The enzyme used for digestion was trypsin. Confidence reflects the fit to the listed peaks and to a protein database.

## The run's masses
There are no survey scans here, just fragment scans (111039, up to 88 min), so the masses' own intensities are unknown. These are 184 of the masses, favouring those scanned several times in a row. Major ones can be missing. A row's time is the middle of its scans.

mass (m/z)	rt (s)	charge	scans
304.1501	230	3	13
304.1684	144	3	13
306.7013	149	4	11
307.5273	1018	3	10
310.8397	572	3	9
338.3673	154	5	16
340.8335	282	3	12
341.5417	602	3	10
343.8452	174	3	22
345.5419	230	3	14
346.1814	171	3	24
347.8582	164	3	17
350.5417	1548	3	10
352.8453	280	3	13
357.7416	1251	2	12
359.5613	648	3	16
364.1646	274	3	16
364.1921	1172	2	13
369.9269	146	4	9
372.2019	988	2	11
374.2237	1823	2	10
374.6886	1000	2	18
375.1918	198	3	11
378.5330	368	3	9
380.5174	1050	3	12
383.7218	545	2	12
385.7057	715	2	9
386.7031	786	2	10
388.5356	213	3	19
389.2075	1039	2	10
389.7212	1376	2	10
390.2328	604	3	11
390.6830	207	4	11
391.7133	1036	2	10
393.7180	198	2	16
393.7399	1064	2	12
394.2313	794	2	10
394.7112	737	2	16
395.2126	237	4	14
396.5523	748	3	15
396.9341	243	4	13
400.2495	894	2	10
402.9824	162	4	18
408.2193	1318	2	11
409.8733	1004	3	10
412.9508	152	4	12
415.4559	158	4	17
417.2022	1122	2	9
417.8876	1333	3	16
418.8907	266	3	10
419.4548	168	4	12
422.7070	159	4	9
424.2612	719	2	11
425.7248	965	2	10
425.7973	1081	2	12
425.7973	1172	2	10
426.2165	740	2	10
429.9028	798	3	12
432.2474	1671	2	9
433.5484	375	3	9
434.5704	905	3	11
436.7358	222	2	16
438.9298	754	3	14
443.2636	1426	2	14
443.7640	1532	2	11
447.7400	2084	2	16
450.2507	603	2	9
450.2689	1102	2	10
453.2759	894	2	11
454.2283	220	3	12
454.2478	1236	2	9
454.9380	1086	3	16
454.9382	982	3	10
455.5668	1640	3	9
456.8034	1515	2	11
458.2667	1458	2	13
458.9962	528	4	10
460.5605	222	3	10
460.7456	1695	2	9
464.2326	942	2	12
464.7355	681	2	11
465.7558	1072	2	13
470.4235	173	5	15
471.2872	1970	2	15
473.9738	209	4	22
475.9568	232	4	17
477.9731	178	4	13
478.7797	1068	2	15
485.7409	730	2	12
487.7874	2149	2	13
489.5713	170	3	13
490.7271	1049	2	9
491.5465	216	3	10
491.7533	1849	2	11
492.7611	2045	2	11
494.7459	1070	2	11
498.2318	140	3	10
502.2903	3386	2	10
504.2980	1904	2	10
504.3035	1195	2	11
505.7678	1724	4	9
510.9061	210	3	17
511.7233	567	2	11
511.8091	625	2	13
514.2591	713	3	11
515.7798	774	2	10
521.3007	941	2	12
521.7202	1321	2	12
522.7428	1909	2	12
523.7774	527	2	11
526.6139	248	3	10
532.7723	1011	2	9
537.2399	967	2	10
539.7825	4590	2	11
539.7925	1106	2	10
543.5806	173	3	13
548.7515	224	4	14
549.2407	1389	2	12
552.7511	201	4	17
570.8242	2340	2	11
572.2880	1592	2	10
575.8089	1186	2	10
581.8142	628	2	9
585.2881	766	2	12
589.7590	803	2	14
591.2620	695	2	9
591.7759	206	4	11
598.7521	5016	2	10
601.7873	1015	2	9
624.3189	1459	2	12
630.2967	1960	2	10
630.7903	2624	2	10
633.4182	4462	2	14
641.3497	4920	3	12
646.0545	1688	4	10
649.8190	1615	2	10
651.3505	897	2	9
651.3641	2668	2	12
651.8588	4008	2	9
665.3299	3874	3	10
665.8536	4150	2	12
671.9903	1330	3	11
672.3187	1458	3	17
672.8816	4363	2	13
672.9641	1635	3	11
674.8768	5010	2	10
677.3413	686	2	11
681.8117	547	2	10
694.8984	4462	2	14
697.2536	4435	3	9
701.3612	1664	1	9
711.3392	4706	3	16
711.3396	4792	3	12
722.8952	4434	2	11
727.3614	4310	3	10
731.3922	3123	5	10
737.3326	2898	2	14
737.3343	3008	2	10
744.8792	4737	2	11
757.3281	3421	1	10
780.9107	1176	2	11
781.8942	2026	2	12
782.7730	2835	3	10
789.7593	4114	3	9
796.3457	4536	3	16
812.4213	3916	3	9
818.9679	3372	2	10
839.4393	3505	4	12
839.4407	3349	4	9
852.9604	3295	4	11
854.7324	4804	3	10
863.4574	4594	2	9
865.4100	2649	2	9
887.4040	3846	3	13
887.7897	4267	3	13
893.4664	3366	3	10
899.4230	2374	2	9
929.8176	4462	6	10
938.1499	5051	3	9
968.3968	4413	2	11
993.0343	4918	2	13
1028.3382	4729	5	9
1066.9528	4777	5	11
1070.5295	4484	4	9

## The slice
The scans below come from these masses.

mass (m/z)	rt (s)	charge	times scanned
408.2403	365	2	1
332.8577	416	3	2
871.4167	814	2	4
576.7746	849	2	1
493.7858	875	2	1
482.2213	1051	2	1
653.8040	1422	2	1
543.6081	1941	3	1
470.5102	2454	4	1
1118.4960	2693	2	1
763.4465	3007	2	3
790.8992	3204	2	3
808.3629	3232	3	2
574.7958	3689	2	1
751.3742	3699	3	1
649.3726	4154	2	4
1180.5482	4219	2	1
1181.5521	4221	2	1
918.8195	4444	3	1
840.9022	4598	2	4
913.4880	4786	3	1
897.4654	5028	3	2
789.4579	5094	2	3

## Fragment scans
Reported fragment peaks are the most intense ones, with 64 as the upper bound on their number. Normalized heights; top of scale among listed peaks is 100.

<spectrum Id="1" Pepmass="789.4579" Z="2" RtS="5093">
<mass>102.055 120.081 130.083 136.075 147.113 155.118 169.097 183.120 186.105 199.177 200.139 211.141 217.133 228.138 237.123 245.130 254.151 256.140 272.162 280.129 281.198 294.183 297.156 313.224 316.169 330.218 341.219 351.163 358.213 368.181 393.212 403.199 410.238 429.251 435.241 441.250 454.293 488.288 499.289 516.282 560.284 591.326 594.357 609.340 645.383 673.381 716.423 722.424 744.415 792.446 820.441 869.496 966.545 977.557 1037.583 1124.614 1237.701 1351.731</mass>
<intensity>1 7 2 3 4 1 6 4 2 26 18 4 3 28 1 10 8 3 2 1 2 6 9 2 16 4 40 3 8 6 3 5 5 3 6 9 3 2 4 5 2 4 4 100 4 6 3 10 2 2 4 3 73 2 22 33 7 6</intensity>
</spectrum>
Best match: ILNLSAPFIPAFFK, 0.99
Peaks accounted for:
| m/z | ion |
|---|---|
| 120.081 | imm F |
| 147.113 | y1 |
| 169.097 | internal AP |
| 217.133 | internal PF-CO |
| 245.130 | internal PF |
| 254.151 | internal LSA-H2O |
| 272.162 | internal LSA |
| 294.183 | y2 |
| 313.224 | a3 |
| 341.219 | b3 |
| 358.213 | internal PFI |
| 403.199 | internal SAPF |
| 429.251 | internal APFI |
| 441.250 | y3 |
| 594.357 | b6-H2O |
| 609.340 | y5 |
| 722.424 | y6 |
| 869.496 | y7 |
| 966.545 | y8 |
| 1037.583 | y9 |
| 1124.614 | y10 |
| 1237.701 | y11 |
| 1351.731 | y12 |

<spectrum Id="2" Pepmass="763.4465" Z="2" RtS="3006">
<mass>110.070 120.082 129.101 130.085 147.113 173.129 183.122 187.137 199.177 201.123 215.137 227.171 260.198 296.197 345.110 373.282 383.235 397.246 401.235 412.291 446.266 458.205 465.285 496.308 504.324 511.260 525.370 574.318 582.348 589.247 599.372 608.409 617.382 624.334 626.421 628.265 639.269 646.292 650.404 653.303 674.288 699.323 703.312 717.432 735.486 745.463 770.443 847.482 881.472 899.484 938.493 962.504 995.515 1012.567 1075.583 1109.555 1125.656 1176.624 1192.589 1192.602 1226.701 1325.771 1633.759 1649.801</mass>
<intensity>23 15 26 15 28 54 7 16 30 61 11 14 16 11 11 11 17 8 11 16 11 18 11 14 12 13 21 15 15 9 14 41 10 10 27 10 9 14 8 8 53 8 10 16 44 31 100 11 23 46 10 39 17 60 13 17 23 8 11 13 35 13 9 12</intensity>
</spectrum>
Best match: TVVTLLEPVQGEIK, 0.99
Peaks accounted for:
| m/z | ion |
|---|---|
| 129.101 | y1-H2O |
| 130.085 | y1-NH3 |
| 147.113 | y1 |
| 173.129 | a2 |
| 201.123 | b2 |
| 215.137 | internal TL |
| 260.198 | y2 |
| 401.235 | b4 |
| 446.266 | y4 |
| 496.308 | b5-H2O |
| 574.318 | y5 |
| 624.334 | internal PVQGEI |
| 770.443 | y7 |
| 881.472 | y8-H2O |
| 899.484 | y8 |
| 1012.567 | y9 |
| 1125.656 | y10 |
| 1226.701 | y11 |
| 1325.771 | y12 |

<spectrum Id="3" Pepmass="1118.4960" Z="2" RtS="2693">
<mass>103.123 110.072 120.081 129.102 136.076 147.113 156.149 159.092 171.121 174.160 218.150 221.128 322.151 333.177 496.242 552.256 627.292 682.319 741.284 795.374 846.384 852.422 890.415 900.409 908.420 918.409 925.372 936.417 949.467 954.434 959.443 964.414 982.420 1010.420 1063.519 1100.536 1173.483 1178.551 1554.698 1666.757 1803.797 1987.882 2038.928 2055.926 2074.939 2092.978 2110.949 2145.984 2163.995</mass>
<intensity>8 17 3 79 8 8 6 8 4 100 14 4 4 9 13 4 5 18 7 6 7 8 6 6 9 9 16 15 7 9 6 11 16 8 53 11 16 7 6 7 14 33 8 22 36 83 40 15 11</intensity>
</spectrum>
Best match: FTPSHGWMNDPNGLWYDAK, 0.99
Peaks accounted for:
| m/z | ion |
|---|---|
| 110.072 | imm H |
| 120.081 | imm F |
| 129.102 | y1-H2O |
| 136.076 | imm Y |
| 147.113 | y1 |
| 159.092 | imm W |
| 218.150 | y2 |
| 221.128 | a2 |
| 322.151 | internal PSH |
| 333.177 | y3 |
| 496.242 | y4 |
| 552.256 | b5-H2O |
| 627.292 | b6 |
| 682.319 | y5 |
| 852.422 | y7 |
| 1063.519 | y9 |
| 1173.483 | b10 |
| 1178.551 | y10 |
| 1554.698 | b14 |
| 1666.757 | y14 |
| 1803.797 | y15 |
| 1987.882 | y17 |

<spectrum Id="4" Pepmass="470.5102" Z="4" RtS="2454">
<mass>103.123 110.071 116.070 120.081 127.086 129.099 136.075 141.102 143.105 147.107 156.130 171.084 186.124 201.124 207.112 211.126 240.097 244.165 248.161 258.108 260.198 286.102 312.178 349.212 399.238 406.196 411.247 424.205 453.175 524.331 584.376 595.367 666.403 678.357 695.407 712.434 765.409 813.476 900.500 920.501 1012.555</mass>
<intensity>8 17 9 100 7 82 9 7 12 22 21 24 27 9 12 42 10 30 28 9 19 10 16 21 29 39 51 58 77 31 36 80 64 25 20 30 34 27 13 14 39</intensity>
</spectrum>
Best match: NVEHVVITSSFAAIVHR, 0.99
Peaks accounted for:
| m/z | ion |
|---|---|
| 110.071 | imm H |
| 120.081 | imm F |
| 186.124 | a2 |
| 312.178 | y2 |
| 411.247 | y3 |
| 524.331 | y4 |
| 595.367 | y5 |
| 666.403 | y6 |
| 678.357 | b6 |
| 813.476 | y7 |
| 900.500 | y8 |

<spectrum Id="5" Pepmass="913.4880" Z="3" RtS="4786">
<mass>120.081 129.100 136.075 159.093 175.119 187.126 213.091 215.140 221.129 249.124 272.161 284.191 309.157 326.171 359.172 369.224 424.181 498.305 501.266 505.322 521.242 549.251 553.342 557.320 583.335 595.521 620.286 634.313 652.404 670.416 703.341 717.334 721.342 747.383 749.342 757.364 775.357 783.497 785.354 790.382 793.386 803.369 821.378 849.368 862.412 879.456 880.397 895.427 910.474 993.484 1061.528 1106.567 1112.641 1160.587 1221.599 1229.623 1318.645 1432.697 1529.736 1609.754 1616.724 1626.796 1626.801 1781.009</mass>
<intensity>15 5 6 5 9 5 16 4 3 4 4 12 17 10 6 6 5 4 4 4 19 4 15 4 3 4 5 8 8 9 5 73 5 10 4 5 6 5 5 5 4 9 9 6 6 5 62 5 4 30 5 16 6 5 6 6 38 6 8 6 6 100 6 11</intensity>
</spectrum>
Best match: LAVLTTALTLDPPNPDLIYPAMQDR, 0.99
Peaks accounted for:
| m/z | ion |
|---|---|
| 136.075 | imm Y |
| 175.119 | y1 |
| 215.140 | internal LT |
| 309.157 | internal PPN |
| 326.171 | internal LDP |
| 359.172 | y6++ |
| 424.181 | internal DPPN |
| 549.251 | y4 |
| 620.286 | y5 |
| 652.404 | b7-H2O |
| 670.416 | b7 |
| 717.334 | y6 |
| 783.497 | b8 |
| 862.412 | y15-H2O++ |
| 880.397 | y7 |
| 993.484 | y8 |
| 1061.528 | y19-H2O++ |
| 1106.567 | y9 |
| 1112.641 | b11 |
| 1221.599 | y10 |
| 1318.645 | y11 |
| 1432.697 | y12 |
| 1529.736 | y13 |
| 1609.754 | y14-NH3 |
| 1626.796 | y14 |

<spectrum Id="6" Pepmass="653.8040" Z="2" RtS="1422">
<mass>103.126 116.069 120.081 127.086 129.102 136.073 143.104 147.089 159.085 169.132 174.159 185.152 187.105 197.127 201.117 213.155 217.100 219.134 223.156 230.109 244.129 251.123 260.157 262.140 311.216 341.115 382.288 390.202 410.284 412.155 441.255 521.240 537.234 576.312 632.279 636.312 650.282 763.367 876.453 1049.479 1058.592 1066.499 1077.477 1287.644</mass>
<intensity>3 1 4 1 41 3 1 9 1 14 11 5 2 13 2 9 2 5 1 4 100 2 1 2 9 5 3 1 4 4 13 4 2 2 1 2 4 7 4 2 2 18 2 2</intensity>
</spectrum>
Best match: ENDALLEMQDK at M+1, 0.99
Peaks accounted for:
| m/z | ion |
|---|---|
| 129.102 | y1-H2O |
| 244.129 | y2-H2O |
| 262.140 | y2 |
| 390.202 | y3 |
| 521.240 | y4 |
| 632.279 | y5-H2O |
| 650.282 | y5 |
| 763.367 | y6 |
| 876.453 | y7 |

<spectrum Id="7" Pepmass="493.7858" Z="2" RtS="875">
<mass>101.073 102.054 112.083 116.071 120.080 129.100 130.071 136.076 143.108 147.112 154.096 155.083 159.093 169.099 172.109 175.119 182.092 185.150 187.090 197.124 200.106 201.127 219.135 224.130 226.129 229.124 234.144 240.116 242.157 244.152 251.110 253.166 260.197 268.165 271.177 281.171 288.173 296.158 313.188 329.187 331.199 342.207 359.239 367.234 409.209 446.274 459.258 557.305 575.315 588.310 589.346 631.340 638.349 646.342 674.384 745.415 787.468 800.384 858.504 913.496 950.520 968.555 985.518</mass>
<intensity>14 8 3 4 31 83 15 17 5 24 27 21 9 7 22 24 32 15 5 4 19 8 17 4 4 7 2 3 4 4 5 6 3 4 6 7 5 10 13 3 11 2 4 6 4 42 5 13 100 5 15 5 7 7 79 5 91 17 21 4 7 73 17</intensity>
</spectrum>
Best match: QALVESAIR, 0.99
Peaks accounted for:
| m/z | ion |
|---|---|
| 102.054 | imm E |
| 172.109 | a2 |
| 175.119 | y1 |
| 182.092 | b2-H2O |
| 200.106 | b2 |
| 271.177 | y2-NH3 |
| 296.158 | b3-NH3 |
| 313.188 | b3 |
| 359.239 | y3 |
| 446.274 | y4 |
| 557.305 | y5-H2O |
| 575.315 | y5 |
| 674.384 | y6 |
| 787.468 | y7 |
| 858.504 | y8 |

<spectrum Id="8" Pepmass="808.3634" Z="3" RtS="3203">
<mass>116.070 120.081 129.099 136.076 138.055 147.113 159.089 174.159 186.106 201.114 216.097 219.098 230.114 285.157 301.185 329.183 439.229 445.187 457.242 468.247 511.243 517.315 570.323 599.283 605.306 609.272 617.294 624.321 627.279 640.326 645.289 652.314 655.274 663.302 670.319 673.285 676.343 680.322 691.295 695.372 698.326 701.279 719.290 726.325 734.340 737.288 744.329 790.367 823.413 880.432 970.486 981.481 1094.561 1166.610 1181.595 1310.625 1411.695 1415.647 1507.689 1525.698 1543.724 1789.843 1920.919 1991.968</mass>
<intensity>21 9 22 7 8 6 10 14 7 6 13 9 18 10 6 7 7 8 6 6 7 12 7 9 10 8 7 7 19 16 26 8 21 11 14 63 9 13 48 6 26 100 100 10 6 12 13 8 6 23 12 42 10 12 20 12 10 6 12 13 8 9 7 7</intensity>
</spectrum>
Best match: GGVAMAM[+15.9949]YNTTESITGFAHSSFK, 0.45 / GGVAM[+15.9949]AMYNTTESITGFAHSSFK, 0.45
Fragments explained for the first candidate:
| m/z | ion |
|---|---|
| 120.081 | imm F |
| 136.076 | imm Y |
| 147.113 | y1 |
| 285.157 | b4 |
| 468.247 | y4 |
| 605.306 | y5 |
| 676.343 | y6 |
| 823.413 | y7 |
| 880.432 | y8 |
| 981.481 | y9 |
| 1094.561 | y10 |
| 1181.595 | y11 |
| 1310.625 | y12 |
| 1411.695 | y13 |
| 1789.843 | y16 |

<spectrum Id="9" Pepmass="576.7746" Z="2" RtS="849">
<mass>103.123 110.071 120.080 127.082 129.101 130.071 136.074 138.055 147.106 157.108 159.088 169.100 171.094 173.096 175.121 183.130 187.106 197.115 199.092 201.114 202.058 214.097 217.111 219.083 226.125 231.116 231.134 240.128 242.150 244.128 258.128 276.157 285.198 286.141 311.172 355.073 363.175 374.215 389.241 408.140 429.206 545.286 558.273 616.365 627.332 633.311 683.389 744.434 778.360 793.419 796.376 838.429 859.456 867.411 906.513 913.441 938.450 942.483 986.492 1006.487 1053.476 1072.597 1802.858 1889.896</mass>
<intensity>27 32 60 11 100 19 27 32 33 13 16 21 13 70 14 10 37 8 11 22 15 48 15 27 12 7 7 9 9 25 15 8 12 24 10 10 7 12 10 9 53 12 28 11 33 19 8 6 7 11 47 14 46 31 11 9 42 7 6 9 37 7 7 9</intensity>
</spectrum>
Best match: VDAAYEDLEK, 0.99
Peaks accounted for:
| m/z | ion |
|---|---|
| 136.074 | imm Y |
| 187.106 | a2 |
| 276.157 | y2 |
| 286.141 | b3 |
| 389.241 | y3 |
| 408.140 | internal YED |
| 633.311 | y5 |
| 778.360 | y6-H2O |
| 796.376 | y6 |
| 867.411 | y7 |
| 938.450 | y8 |
| 1053.476 | y9 |

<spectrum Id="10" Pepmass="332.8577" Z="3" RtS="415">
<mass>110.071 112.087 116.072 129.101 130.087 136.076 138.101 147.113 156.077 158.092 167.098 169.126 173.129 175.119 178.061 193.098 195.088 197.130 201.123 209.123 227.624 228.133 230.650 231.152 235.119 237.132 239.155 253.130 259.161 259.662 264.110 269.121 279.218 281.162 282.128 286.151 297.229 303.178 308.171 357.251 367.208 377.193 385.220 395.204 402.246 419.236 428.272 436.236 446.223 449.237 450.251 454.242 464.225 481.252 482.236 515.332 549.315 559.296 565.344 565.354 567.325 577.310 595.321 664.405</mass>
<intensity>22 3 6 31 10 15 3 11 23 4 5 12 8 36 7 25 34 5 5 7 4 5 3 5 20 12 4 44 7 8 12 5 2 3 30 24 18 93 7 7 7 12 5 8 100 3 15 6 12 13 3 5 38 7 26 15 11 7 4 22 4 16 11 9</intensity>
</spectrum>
Best match: GHSLSLVQR, 0.99
Peaks accounted for:
| m/z | ion |
|---|---|
| 110.071 | imm H |
| 112.087 | imm R-NH3 |
| 158.092 | y1-NH3 |
| 173.129 | internal SL-CO |
| 175.119 | y1 |
| 195.088 | b2 |
| 201.123 | internal SL |
| 228.133 | internal VQ |
| 239.155 | y6+++ |
| 264.110 | b3-H2O |
| 286.151 | y2-NH3 |
| 303.178 | y2 |
| 367.208 | a4 |
| 377.193 | b4-H2O |
| 385.220 | y3-NH3 |
| 395.204 | b4 |
| 402.246 | y3 |
| 454.242 | a5 |
| 464.225 | b5-H2O |
| 482.236 | b5 |
| 515.332 | y4 |
| 567.325 | a6 |
| 577.310 | b6-H2O |
| 595.321 | b6 |

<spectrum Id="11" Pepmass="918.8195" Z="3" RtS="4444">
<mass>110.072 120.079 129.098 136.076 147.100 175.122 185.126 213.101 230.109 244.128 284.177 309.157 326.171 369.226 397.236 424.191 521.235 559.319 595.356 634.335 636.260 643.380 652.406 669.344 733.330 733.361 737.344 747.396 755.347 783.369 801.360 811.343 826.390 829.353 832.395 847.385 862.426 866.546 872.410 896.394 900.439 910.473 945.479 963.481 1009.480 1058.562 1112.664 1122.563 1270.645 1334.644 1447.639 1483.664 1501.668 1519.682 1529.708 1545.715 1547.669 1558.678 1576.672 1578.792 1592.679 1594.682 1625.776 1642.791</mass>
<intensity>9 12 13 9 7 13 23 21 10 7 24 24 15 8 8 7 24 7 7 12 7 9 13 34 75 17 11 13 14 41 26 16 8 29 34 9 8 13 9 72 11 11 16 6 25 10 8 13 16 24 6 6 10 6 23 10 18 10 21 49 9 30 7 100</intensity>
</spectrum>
Against scan 5, this peptide measures about 15.99 Da heavier. Recurring here: that scan's b11. Moved by the same mass: scan 5's y6 to 733.330, y7 to 896.394, y8 to 1009.480, y9 to 1122.563, y11 to 1334.644.
Best match: LAVLTTALTLDPPNPDLIYPAM[+15.9949]QDR, 0.90
Peaks accounted for:
| m/z | ion |
|---|---|
| 136.076 | imm Y |
| 185.126 | b2 |
| 309.157 | internal PPN |
| 326.171 | internal LDP |
| 521.235 | internal PPNPD |
| 652.406 | b7-H2O |
| 733.330 | y6 |
| 832.395 | y7-CH4SO |
| 896.394 | y7 |
| 945.479 | y8-CH4SO |
| 1009.480 | y8 |
| 1058.562 | y9-CH4SO |
| 1112.664 | b11 |
| 1122.563 | y9 |
| 1270.645 | y11-CH4SO |
| 1334.644 | y11 |
| 1578.792 | y14-CH4SO |
| 1625.776 | y14-NH3 |
| 1642.791 | y14 |

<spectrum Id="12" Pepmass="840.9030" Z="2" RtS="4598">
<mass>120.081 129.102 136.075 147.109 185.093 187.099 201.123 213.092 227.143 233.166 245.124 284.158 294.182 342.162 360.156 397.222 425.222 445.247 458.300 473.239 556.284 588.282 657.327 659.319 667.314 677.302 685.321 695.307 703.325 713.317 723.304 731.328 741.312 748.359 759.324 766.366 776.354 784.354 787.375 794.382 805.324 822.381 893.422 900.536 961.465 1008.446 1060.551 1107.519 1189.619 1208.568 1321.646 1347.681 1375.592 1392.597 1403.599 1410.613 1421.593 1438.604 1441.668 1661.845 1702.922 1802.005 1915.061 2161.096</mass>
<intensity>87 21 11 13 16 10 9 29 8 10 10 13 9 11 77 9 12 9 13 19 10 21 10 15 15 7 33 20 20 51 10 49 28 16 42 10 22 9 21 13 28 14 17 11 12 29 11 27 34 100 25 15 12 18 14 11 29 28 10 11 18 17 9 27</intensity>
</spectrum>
Best match: DPFITVDYAAYMFK, 0.98
Peaks accounted for:
| m/z | ion |
|---|---|
| 120.081 | imm F |
| 129.102 | y1-H2O |
| 136.075 | imm Y |
| 185.093 | a2 |
| 294.182 | y2 |
| 360.156 | b3 |
| 425.222 | y3 |
| 445.247 | a4 |
| 473.239 | b4 |
| 556.284 | b5-H2O |
| 588.282 | y4 |
| 659.319 | y5 |
| 893.422 | y7 |
| 1008.446 | y8 |
| 1107.519 | y9 |
| 1208.568 | y10 |
| 1321.646 | y11 |

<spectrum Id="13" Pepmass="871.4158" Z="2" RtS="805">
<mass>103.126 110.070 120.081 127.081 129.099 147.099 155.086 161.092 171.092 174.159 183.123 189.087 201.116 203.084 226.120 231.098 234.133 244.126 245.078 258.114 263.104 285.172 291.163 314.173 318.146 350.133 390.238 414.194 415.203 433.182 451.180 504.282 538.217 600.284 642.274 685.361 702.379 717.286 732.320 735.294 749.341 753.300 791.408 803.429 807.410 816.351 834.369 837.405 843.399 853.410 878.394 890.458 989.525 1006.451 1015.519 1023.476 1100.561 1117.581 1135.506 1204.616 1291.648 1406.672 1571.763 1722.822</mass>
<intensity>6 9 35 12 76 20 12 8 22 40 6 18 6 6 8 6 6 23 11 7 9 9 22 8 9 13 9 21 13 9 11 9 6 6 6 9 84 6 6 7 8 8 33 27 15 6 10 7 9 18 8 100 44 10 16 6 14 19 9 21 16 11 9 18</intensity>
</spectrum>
Best match: TSFDSSQVSTPTNVGSK, 0.99
Peaks accounted for:
| m/z | ion |
|---|---|
| 120.081 | imm F |
| 161.092 | a2 |
| 189.087 | b2 |
| 263.104 | internal FD |
| 291.163 | y3 |
| 318.146 | b3-H2O |
| 350.133 | internal SFD |
| 390.238 | y4 |
| 451.180 | b4 |
| 504.282 | y5 |
| 538.217 | b5 |
| 685.361 | y7-NH3 |
| 702.379 | y7 |
| 735.294 | b7-H2O |
| 753.300 | b7 |
| 803.429 | y8 |
| 834.369 | b8-H2O |
| 890.458 | y9 |
| 989.525 | y10 |
| 1100.561 | y11-NH3 |
| 1117.581 | y11 |
| 1204.616 | y12 |
| 1291.648 | y13 |
| 1406.672 | y14 |

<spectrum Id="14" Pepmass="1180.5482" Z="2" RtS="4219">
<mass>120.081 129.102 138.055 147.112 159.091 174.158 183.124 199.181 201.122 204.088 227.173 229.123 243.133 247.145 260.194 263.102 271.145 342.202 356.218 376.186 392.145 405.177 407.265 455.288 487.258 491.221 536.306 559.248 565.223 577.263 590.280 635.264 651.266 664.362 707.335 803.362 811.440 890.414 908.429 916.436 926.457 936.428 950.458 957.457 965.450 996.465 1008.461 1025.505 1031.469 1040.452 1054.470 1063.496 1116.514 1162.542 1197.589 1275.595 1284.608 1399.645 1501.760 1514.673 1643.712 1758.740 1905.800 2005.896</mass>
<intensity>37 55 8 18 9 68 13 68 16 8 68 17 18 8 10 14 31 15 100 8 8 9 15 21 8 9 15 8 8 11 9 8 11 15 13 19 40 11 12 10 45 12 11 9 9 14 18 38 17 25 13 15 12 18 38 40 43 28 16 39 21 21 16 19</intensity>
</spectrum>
Best match: IIEVFDEDDSGDVDFQEFIK, 0.99
Peaks accounted for:
| m/z | ion |
|---|---|
| 120.081 | imm F |
| 129.102 | y1-H2O |
| 147.112 | y1 |
| 199.181 | a2 |
| 227.173 | b2 |
| 243.133 | internal IE |
| 247.145 | internal VF |
| 260.194 | y2 |
| 263.102 | internal FD |
| 342.202 | internal IEV |
| 356.218 | b3 |
| 376.186 | internal EVF |
| 392.145 | internal FDE |
| 405.177 | internal FQE |
| 407.265 | y3 |
| 455.288 | b4 |
| 536.306 | y4 |
| 590.280 | y10-H2O++ |
| 664.362 | y5 |
| 811.440 | y6 |
| 926.457 | y7 |
| 1197.589 | y10 |
| 1284.608 | y11 |
| 1399.645 | y12 |
| 1514.673 | y13 |
| 1643.712 | y14 |
| 1758.740 | y15 |
| 1905.800 | y16 |

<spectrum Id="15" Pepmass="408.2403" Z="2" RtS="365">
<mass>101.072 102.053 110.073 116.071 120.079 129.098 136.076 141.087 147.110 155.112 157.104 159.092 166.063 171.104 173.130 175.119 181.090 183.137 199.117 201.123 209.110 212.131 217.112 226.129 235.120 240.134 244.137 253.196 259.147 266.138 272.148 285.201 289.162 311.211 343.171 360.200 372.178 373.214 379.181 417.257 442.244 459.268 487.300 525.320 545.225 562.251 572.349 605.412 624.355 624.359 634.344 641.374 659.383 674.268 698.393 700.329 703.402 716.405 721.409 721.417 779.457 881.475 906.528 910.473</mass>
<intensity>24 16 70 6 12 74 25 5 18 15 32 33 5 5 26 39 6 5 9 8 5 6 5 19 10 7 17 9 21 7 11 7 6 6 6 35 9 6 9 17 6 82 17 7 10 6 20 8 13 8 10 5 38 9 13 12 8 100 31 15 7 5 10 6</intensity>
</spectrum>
Best match: VGSIVANR, 0.99
Peaks accounted for:
| m/z | ion |
|---|---|
| 175.119 | y1 |
| 289.162 | y2 |
| 343.171 | y3-NH3 |
| 360.200 | y3 |
| 442.244 | y4-NH3 |
| 459.268 | y4 |
| 572.349 | y5 |
| 659.383 | y6 |
| 698.393 | y7-H2O |
| 716.405 | y7 |

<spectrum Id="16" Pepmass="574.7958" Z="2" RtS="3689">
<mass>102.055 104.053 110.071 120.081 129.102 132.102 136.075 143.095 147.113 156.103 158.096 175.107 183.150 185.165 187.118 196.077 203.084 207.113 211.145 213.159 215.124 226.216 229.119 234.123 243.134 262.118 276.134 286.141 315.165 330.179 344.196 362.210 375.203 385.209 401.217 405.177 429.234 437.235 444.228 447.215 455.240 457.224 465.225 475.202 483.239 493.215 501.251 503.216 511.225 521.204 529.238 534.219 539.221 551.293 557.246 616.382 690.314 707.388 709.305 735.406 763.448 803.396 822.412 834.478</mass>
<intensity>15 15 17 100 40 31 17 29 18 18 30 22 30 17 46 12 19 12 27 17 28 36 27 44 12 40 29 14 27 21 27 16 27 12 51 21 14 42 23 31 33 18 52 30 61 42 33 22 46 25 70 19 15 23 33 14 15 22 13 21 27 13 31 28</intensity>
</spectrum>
Best match: FQEEVGLDVL, 0.80
Peaks accounted for:
| m/z | ion |
|---|---|
| 102.055 | imm E |
| 120.081 | imm F |
| 132.102 | y1 |
| 213.159 | y2-H2O |
| 276.134 | b2 |
| 405.177 | b3 |
| 534.219 | b4 |
| 690.314 | b6 |
| 803.396 | b7 |

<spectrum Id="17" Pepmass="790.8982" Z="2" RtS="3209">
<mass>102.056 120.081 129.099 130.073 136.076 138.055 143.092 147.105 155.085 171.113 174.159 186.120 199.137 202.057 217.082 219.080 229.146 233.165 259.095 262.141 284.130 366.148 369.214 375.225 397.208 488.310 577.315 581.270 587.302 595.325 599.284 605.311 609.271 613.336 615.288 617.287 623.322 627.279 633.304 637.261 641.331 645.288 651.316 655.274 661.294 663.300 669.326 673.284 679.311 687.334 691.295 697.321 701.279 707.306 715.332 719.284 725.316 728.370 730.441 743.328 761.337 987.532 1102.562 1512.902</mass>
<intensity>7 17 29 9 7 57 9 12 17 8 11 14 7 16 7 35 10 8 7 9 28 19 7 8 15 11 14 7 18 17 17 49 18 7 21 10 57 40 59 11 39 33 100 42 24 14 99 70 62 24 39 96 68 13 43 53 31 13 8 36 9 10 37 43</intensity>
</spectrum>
Best match: AM[+15.9949]FIDEQLELLDK, 0.90
Peaks accounted for:
| m/z | ion |
|---|---|
| 102.056 | imm E |
| 120.081 | imm F |
| 219.080 | b2 |
| 262.141 | y2 |
| 366.148 | b3 |
| 375.225 | y3 |
| 488.310 | y4 |
| 730.441 | y6 |
| 987.532 | y8 |
| 1102.562 | y9 |

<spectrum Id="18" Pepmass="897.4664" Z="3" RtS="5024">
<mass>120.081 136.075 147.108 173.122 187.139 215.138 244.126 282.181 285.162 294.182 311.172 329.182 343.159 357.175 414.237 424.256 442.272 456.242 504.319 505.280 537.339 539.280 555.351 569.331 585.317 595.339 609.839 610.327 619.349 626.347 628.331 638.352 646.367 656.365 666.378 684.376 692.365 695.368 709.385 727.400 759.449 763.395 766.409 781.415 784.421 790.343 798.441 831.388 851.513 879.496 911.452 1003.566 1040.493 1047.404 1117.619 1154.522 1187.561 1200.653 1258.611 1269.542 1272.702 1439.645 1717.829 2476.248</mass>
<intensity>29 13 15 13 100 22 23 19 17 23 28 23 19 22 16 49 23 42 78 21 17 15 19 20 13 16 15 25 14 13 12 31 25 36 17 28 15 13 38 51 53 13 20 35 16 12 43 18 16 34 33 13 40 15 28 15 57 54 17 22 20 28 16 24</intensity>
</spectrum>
Best match: TLPALLNHLPFNTAFEEYDPIFK, 0.90
Peaks accounted for:
| m/z | ion |
|---|---|
| 120.081 | imm F |
| 136.075 | imm Y |
| 215.138 | b2 |
| 282.181 | internal LPA |
| 294.182 | y2 |
| 504.319 | y4 |
| 619.349 | y5 |
| 646.367 | internal PALLNH |
| 666.378 | b12++ |
| 911.452 | y7 |
| 1040.493 | y8 |
| 1187.561 | y9 |
| 1258.611 | y10 |
| 1717.829 | y14 |
| 2476.248 | y21 |

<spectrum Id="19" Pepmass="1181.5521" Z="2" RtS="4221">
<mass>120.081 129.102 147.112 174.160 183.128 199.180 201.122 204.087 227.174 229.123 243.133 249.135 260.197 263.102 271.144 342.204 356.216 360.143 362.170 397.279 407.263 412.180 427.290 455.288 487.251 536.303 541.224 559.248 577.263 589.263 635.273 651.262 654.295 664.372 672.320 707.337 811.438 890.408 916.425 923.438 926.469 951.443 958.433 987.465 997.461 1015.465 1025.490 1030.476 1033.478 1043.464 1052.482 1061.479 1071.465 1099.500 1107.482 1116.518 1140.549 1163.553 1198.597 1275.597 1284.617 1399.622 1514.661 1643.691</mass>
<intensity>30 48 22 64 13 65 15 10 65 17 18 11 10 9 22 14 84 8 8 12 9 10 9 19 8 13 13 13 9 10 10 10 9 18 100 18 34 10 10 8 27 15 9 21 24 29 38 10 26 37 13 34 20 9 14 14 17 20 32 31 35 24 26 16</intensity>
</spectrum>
Best match: IIEVFDEDDSGDVDFQEFIK at M+2, 0.99
Peaks accounted for:
| m/z | ion |
|---|---|
| 120.081 | imm F |
| 129.102 | y1-H2O |
| 147.112 | y1 |
| 199.180 | a2 |
| 227.174 | b2 |
| 260.197 | y2 |
| 342.204 | internal IEV |
| 356.216 | b3 |
| 362.170 | internal VFD |
| 407.263 | y3 |
| 427.290 | a4 |
| 455.288 | b4 |
| 536.303 | y4 |
| 664.372 | y5 |
| 811.438 | y6 |
| 926.469 | y7 |
| 1140.549 | y9 |
| 1284.617 | y11 |
| 1399.622 | y12 |
| 1514.661 | y13 |
| 1643.691 | y14 |

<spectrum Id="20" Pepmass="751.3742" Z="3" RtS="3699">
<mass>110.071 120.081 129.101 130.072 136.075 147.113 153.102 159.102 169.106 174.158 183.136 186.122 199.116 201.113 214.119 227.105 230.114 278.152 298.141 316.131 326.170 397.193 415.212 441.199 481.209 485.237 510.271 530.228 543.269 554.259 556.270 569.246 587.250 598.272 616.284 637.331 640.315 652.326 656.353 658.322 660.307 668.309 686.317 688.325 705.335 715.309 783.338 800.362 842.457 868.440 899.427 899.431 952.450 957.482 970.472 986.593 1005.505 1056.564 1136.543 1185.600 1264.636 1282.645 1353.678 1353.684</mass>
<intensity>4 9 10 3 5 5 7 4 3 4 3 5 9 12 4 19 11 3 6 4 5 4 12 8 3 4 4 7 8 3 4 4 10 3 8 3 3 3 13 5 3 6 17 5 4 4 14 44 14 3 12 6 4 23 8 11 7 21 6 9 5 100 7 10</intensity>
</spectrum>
Best match: PMSVDGVNVAPEVDSVLQHMK, 0.99
Peaks accounted for:
| m/z | ion |
|---|---|
| 110.071 | imm H |
| 129.101 | y1-H2O |
| 147.113 | y1 |
| 186.122 | internal VN-CO |
| 214.119 | internal VN |
| 278.152 | y2 |
| 298.141 | internal APE |
| 316.131 | b3 |
| 326.170 | internal PEV |
| 397.193 | b4-H2O |
| 415.212 | y3 |
| 441.199 | internal PEVD |
| 530.228 | b5 |
| 543.269 | y4 |
| 569.246 | b6-H2O |
| 587.250 | b6 |
| 656.353 | y5 |
| 658.322 | a7 |
| 668.309 | b7-H2O |
| 686.317 | b7 |
| 783.338 | b8-NH3 |
| 800.362 | b8 |
| 842.457 | y7 |
| 899.431 | b9 |
| 952.450 | b10-H2O |
| 957.482 | y8 |
| 970.472 | b10 |
| 1056.564 | y9 |
| 1185.600 | y10 |
| 1264.636 | y11-H2O |
| 1282.645 | y11 |
| 1353.684 | y12 |

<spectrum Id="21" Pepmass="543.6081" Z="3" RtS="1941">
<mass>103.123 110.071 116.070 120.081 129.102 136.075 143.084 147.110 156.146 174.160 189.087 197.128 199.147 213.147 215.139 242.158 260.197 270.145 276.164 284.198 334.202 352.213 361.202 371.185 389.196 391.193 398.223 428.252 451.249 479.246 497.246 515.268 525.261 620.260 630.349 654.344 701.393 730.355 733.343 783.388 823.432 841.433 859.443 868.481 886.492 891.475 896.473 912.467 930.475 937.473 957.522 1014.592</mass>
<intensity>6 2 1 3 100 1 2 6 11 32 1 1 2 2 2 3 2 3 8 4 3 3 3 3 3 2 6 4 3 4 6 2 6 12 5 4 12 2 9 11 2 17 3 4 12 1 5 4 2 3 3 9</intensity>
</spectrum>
Best match: KADLPEEILNDDTR, 0.99
Peaks accounted for:
| m/z | ion |
|---|---|
| 276.164 | y2 |
| 391.193 | y3 |
| 428.252 | b4 |
| 620.260 | y5 |
| 654.344 | b6 |
| 733.343 | y6 |
| 783.388 | b7 |
| 868.481 | a8 |
| 896.473 | b8 |

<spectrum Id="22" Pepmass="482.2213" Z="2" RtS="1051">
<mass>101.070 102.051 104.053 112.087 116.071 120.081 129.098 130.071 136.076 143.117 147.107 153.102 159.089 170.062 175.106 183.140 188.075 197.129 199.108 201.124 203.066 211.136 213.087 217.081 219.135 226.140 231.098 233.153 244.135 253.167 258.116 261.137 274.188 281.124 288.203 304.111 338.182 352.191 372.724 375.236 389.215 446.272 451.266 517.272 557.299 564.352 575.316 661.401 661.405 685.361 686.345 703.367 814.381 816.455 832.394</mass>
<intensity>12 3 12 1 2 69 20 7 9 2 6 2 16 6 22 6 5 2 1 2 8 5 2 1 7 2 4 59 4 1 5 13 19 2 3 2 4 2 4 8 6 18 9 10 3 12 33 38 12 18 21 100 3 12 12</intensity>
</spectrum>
Best match: MEWQDVR, 0.90
Peaks accounted for:
| m/z | ion |
|---|---|
| 101.070 | imm Q |
| 104.053 | imm M |
| 112.087 | imm R-NH3 |
| 274.188 | y2 |
| 389.215 | y3 |
| 517.272 | y4 |
| 814.381 | y6-H2O |
| 832.394 | y6 |

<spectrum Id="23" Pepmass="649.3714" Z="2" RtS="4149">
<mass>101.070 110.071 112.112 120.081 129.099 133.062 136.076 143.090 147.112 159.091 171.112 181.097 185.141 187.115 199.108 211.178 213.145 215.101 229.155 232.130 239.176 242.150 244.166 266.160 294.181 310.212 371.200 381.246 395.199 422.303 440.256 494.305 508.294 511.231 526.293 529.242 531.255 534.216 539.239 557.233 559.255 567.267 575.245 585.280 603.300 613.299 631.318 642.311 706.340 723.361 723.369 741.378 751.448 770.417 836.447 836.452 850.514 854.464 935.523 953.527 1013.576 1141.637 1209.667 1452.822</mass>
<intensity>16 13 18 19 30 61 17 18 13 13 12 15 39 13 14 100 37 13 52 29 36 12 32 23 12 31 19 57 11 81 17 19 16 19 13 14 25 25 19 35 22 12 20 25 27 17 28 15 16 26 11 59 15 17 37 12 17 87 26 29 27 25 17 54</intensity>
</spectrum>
Best match: QLSPDTVLVLVN, 0.99
Peaks accounted for:
| m/z | ion |
|---|---|
| 101.070 | a1 |
| 133.062 | y1 |
| 215.101 | y2-NH3 |
| 232.130 | y2 |
| 242.150 | b2 |
| 642.311 | b6 |
| 723.369 | b7-H2O |
| 741.378 | b7 |
| 836.452 | b8-H2O |
| 854.464 | b8 |
| 935.523 | b9-H2O |
| 953.527 | b9 |

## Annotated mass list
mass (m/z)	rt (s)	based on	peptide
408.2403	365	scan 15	VGSIVANR
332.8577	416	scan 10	GHSLSLVQR
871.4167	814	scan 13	TSFDSSQVSTPTNVGSK
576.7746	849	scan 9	VDAAYEDLEK
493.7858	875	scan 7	QALVESAIR
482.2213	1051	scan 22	MEWQDVR
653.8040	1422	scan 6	ENDALLEMQDK at M+1
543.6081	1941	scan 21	KADLPEEILNDDTR
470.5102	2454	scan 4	NVEHVVITSSFAAIVHR
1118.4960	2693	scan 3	FTPSHGWMNDPNGLWYDAK
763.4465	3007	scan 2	TVVTLLEPVQGEIK
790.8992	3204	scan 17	AM[+15.9949]FIDEQLELLDK
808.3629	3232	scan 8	GGVAMAM[+15.9949]YNTTESITGFAHSSFK (site uncertain)
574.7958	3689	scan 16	FQEEVGLDVL (uncertain)
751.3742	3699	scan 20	PMSVDGVNVAPEVDSVLQHMK
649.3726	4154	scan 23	QLSPDTVLVLVN
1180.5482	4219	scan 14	IIEVFDEDDSGDVDFQEFIK
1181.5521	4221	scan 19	IIEVFDEDDSGDVDFQEFIK at M+2
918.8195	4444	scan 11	LAVLTTALTLDPPNPDLIYPAM[+15.9949]QDR
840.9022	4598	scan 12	DPFITVDYAAYMFK
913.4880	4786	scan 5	LAVLTTALTLDPPNPDLIYPAMQDR
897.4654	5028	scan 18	TLPALLNHLPFNTAFEEYDPIFK
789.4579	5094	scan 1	ILNLSAPFIPAFFK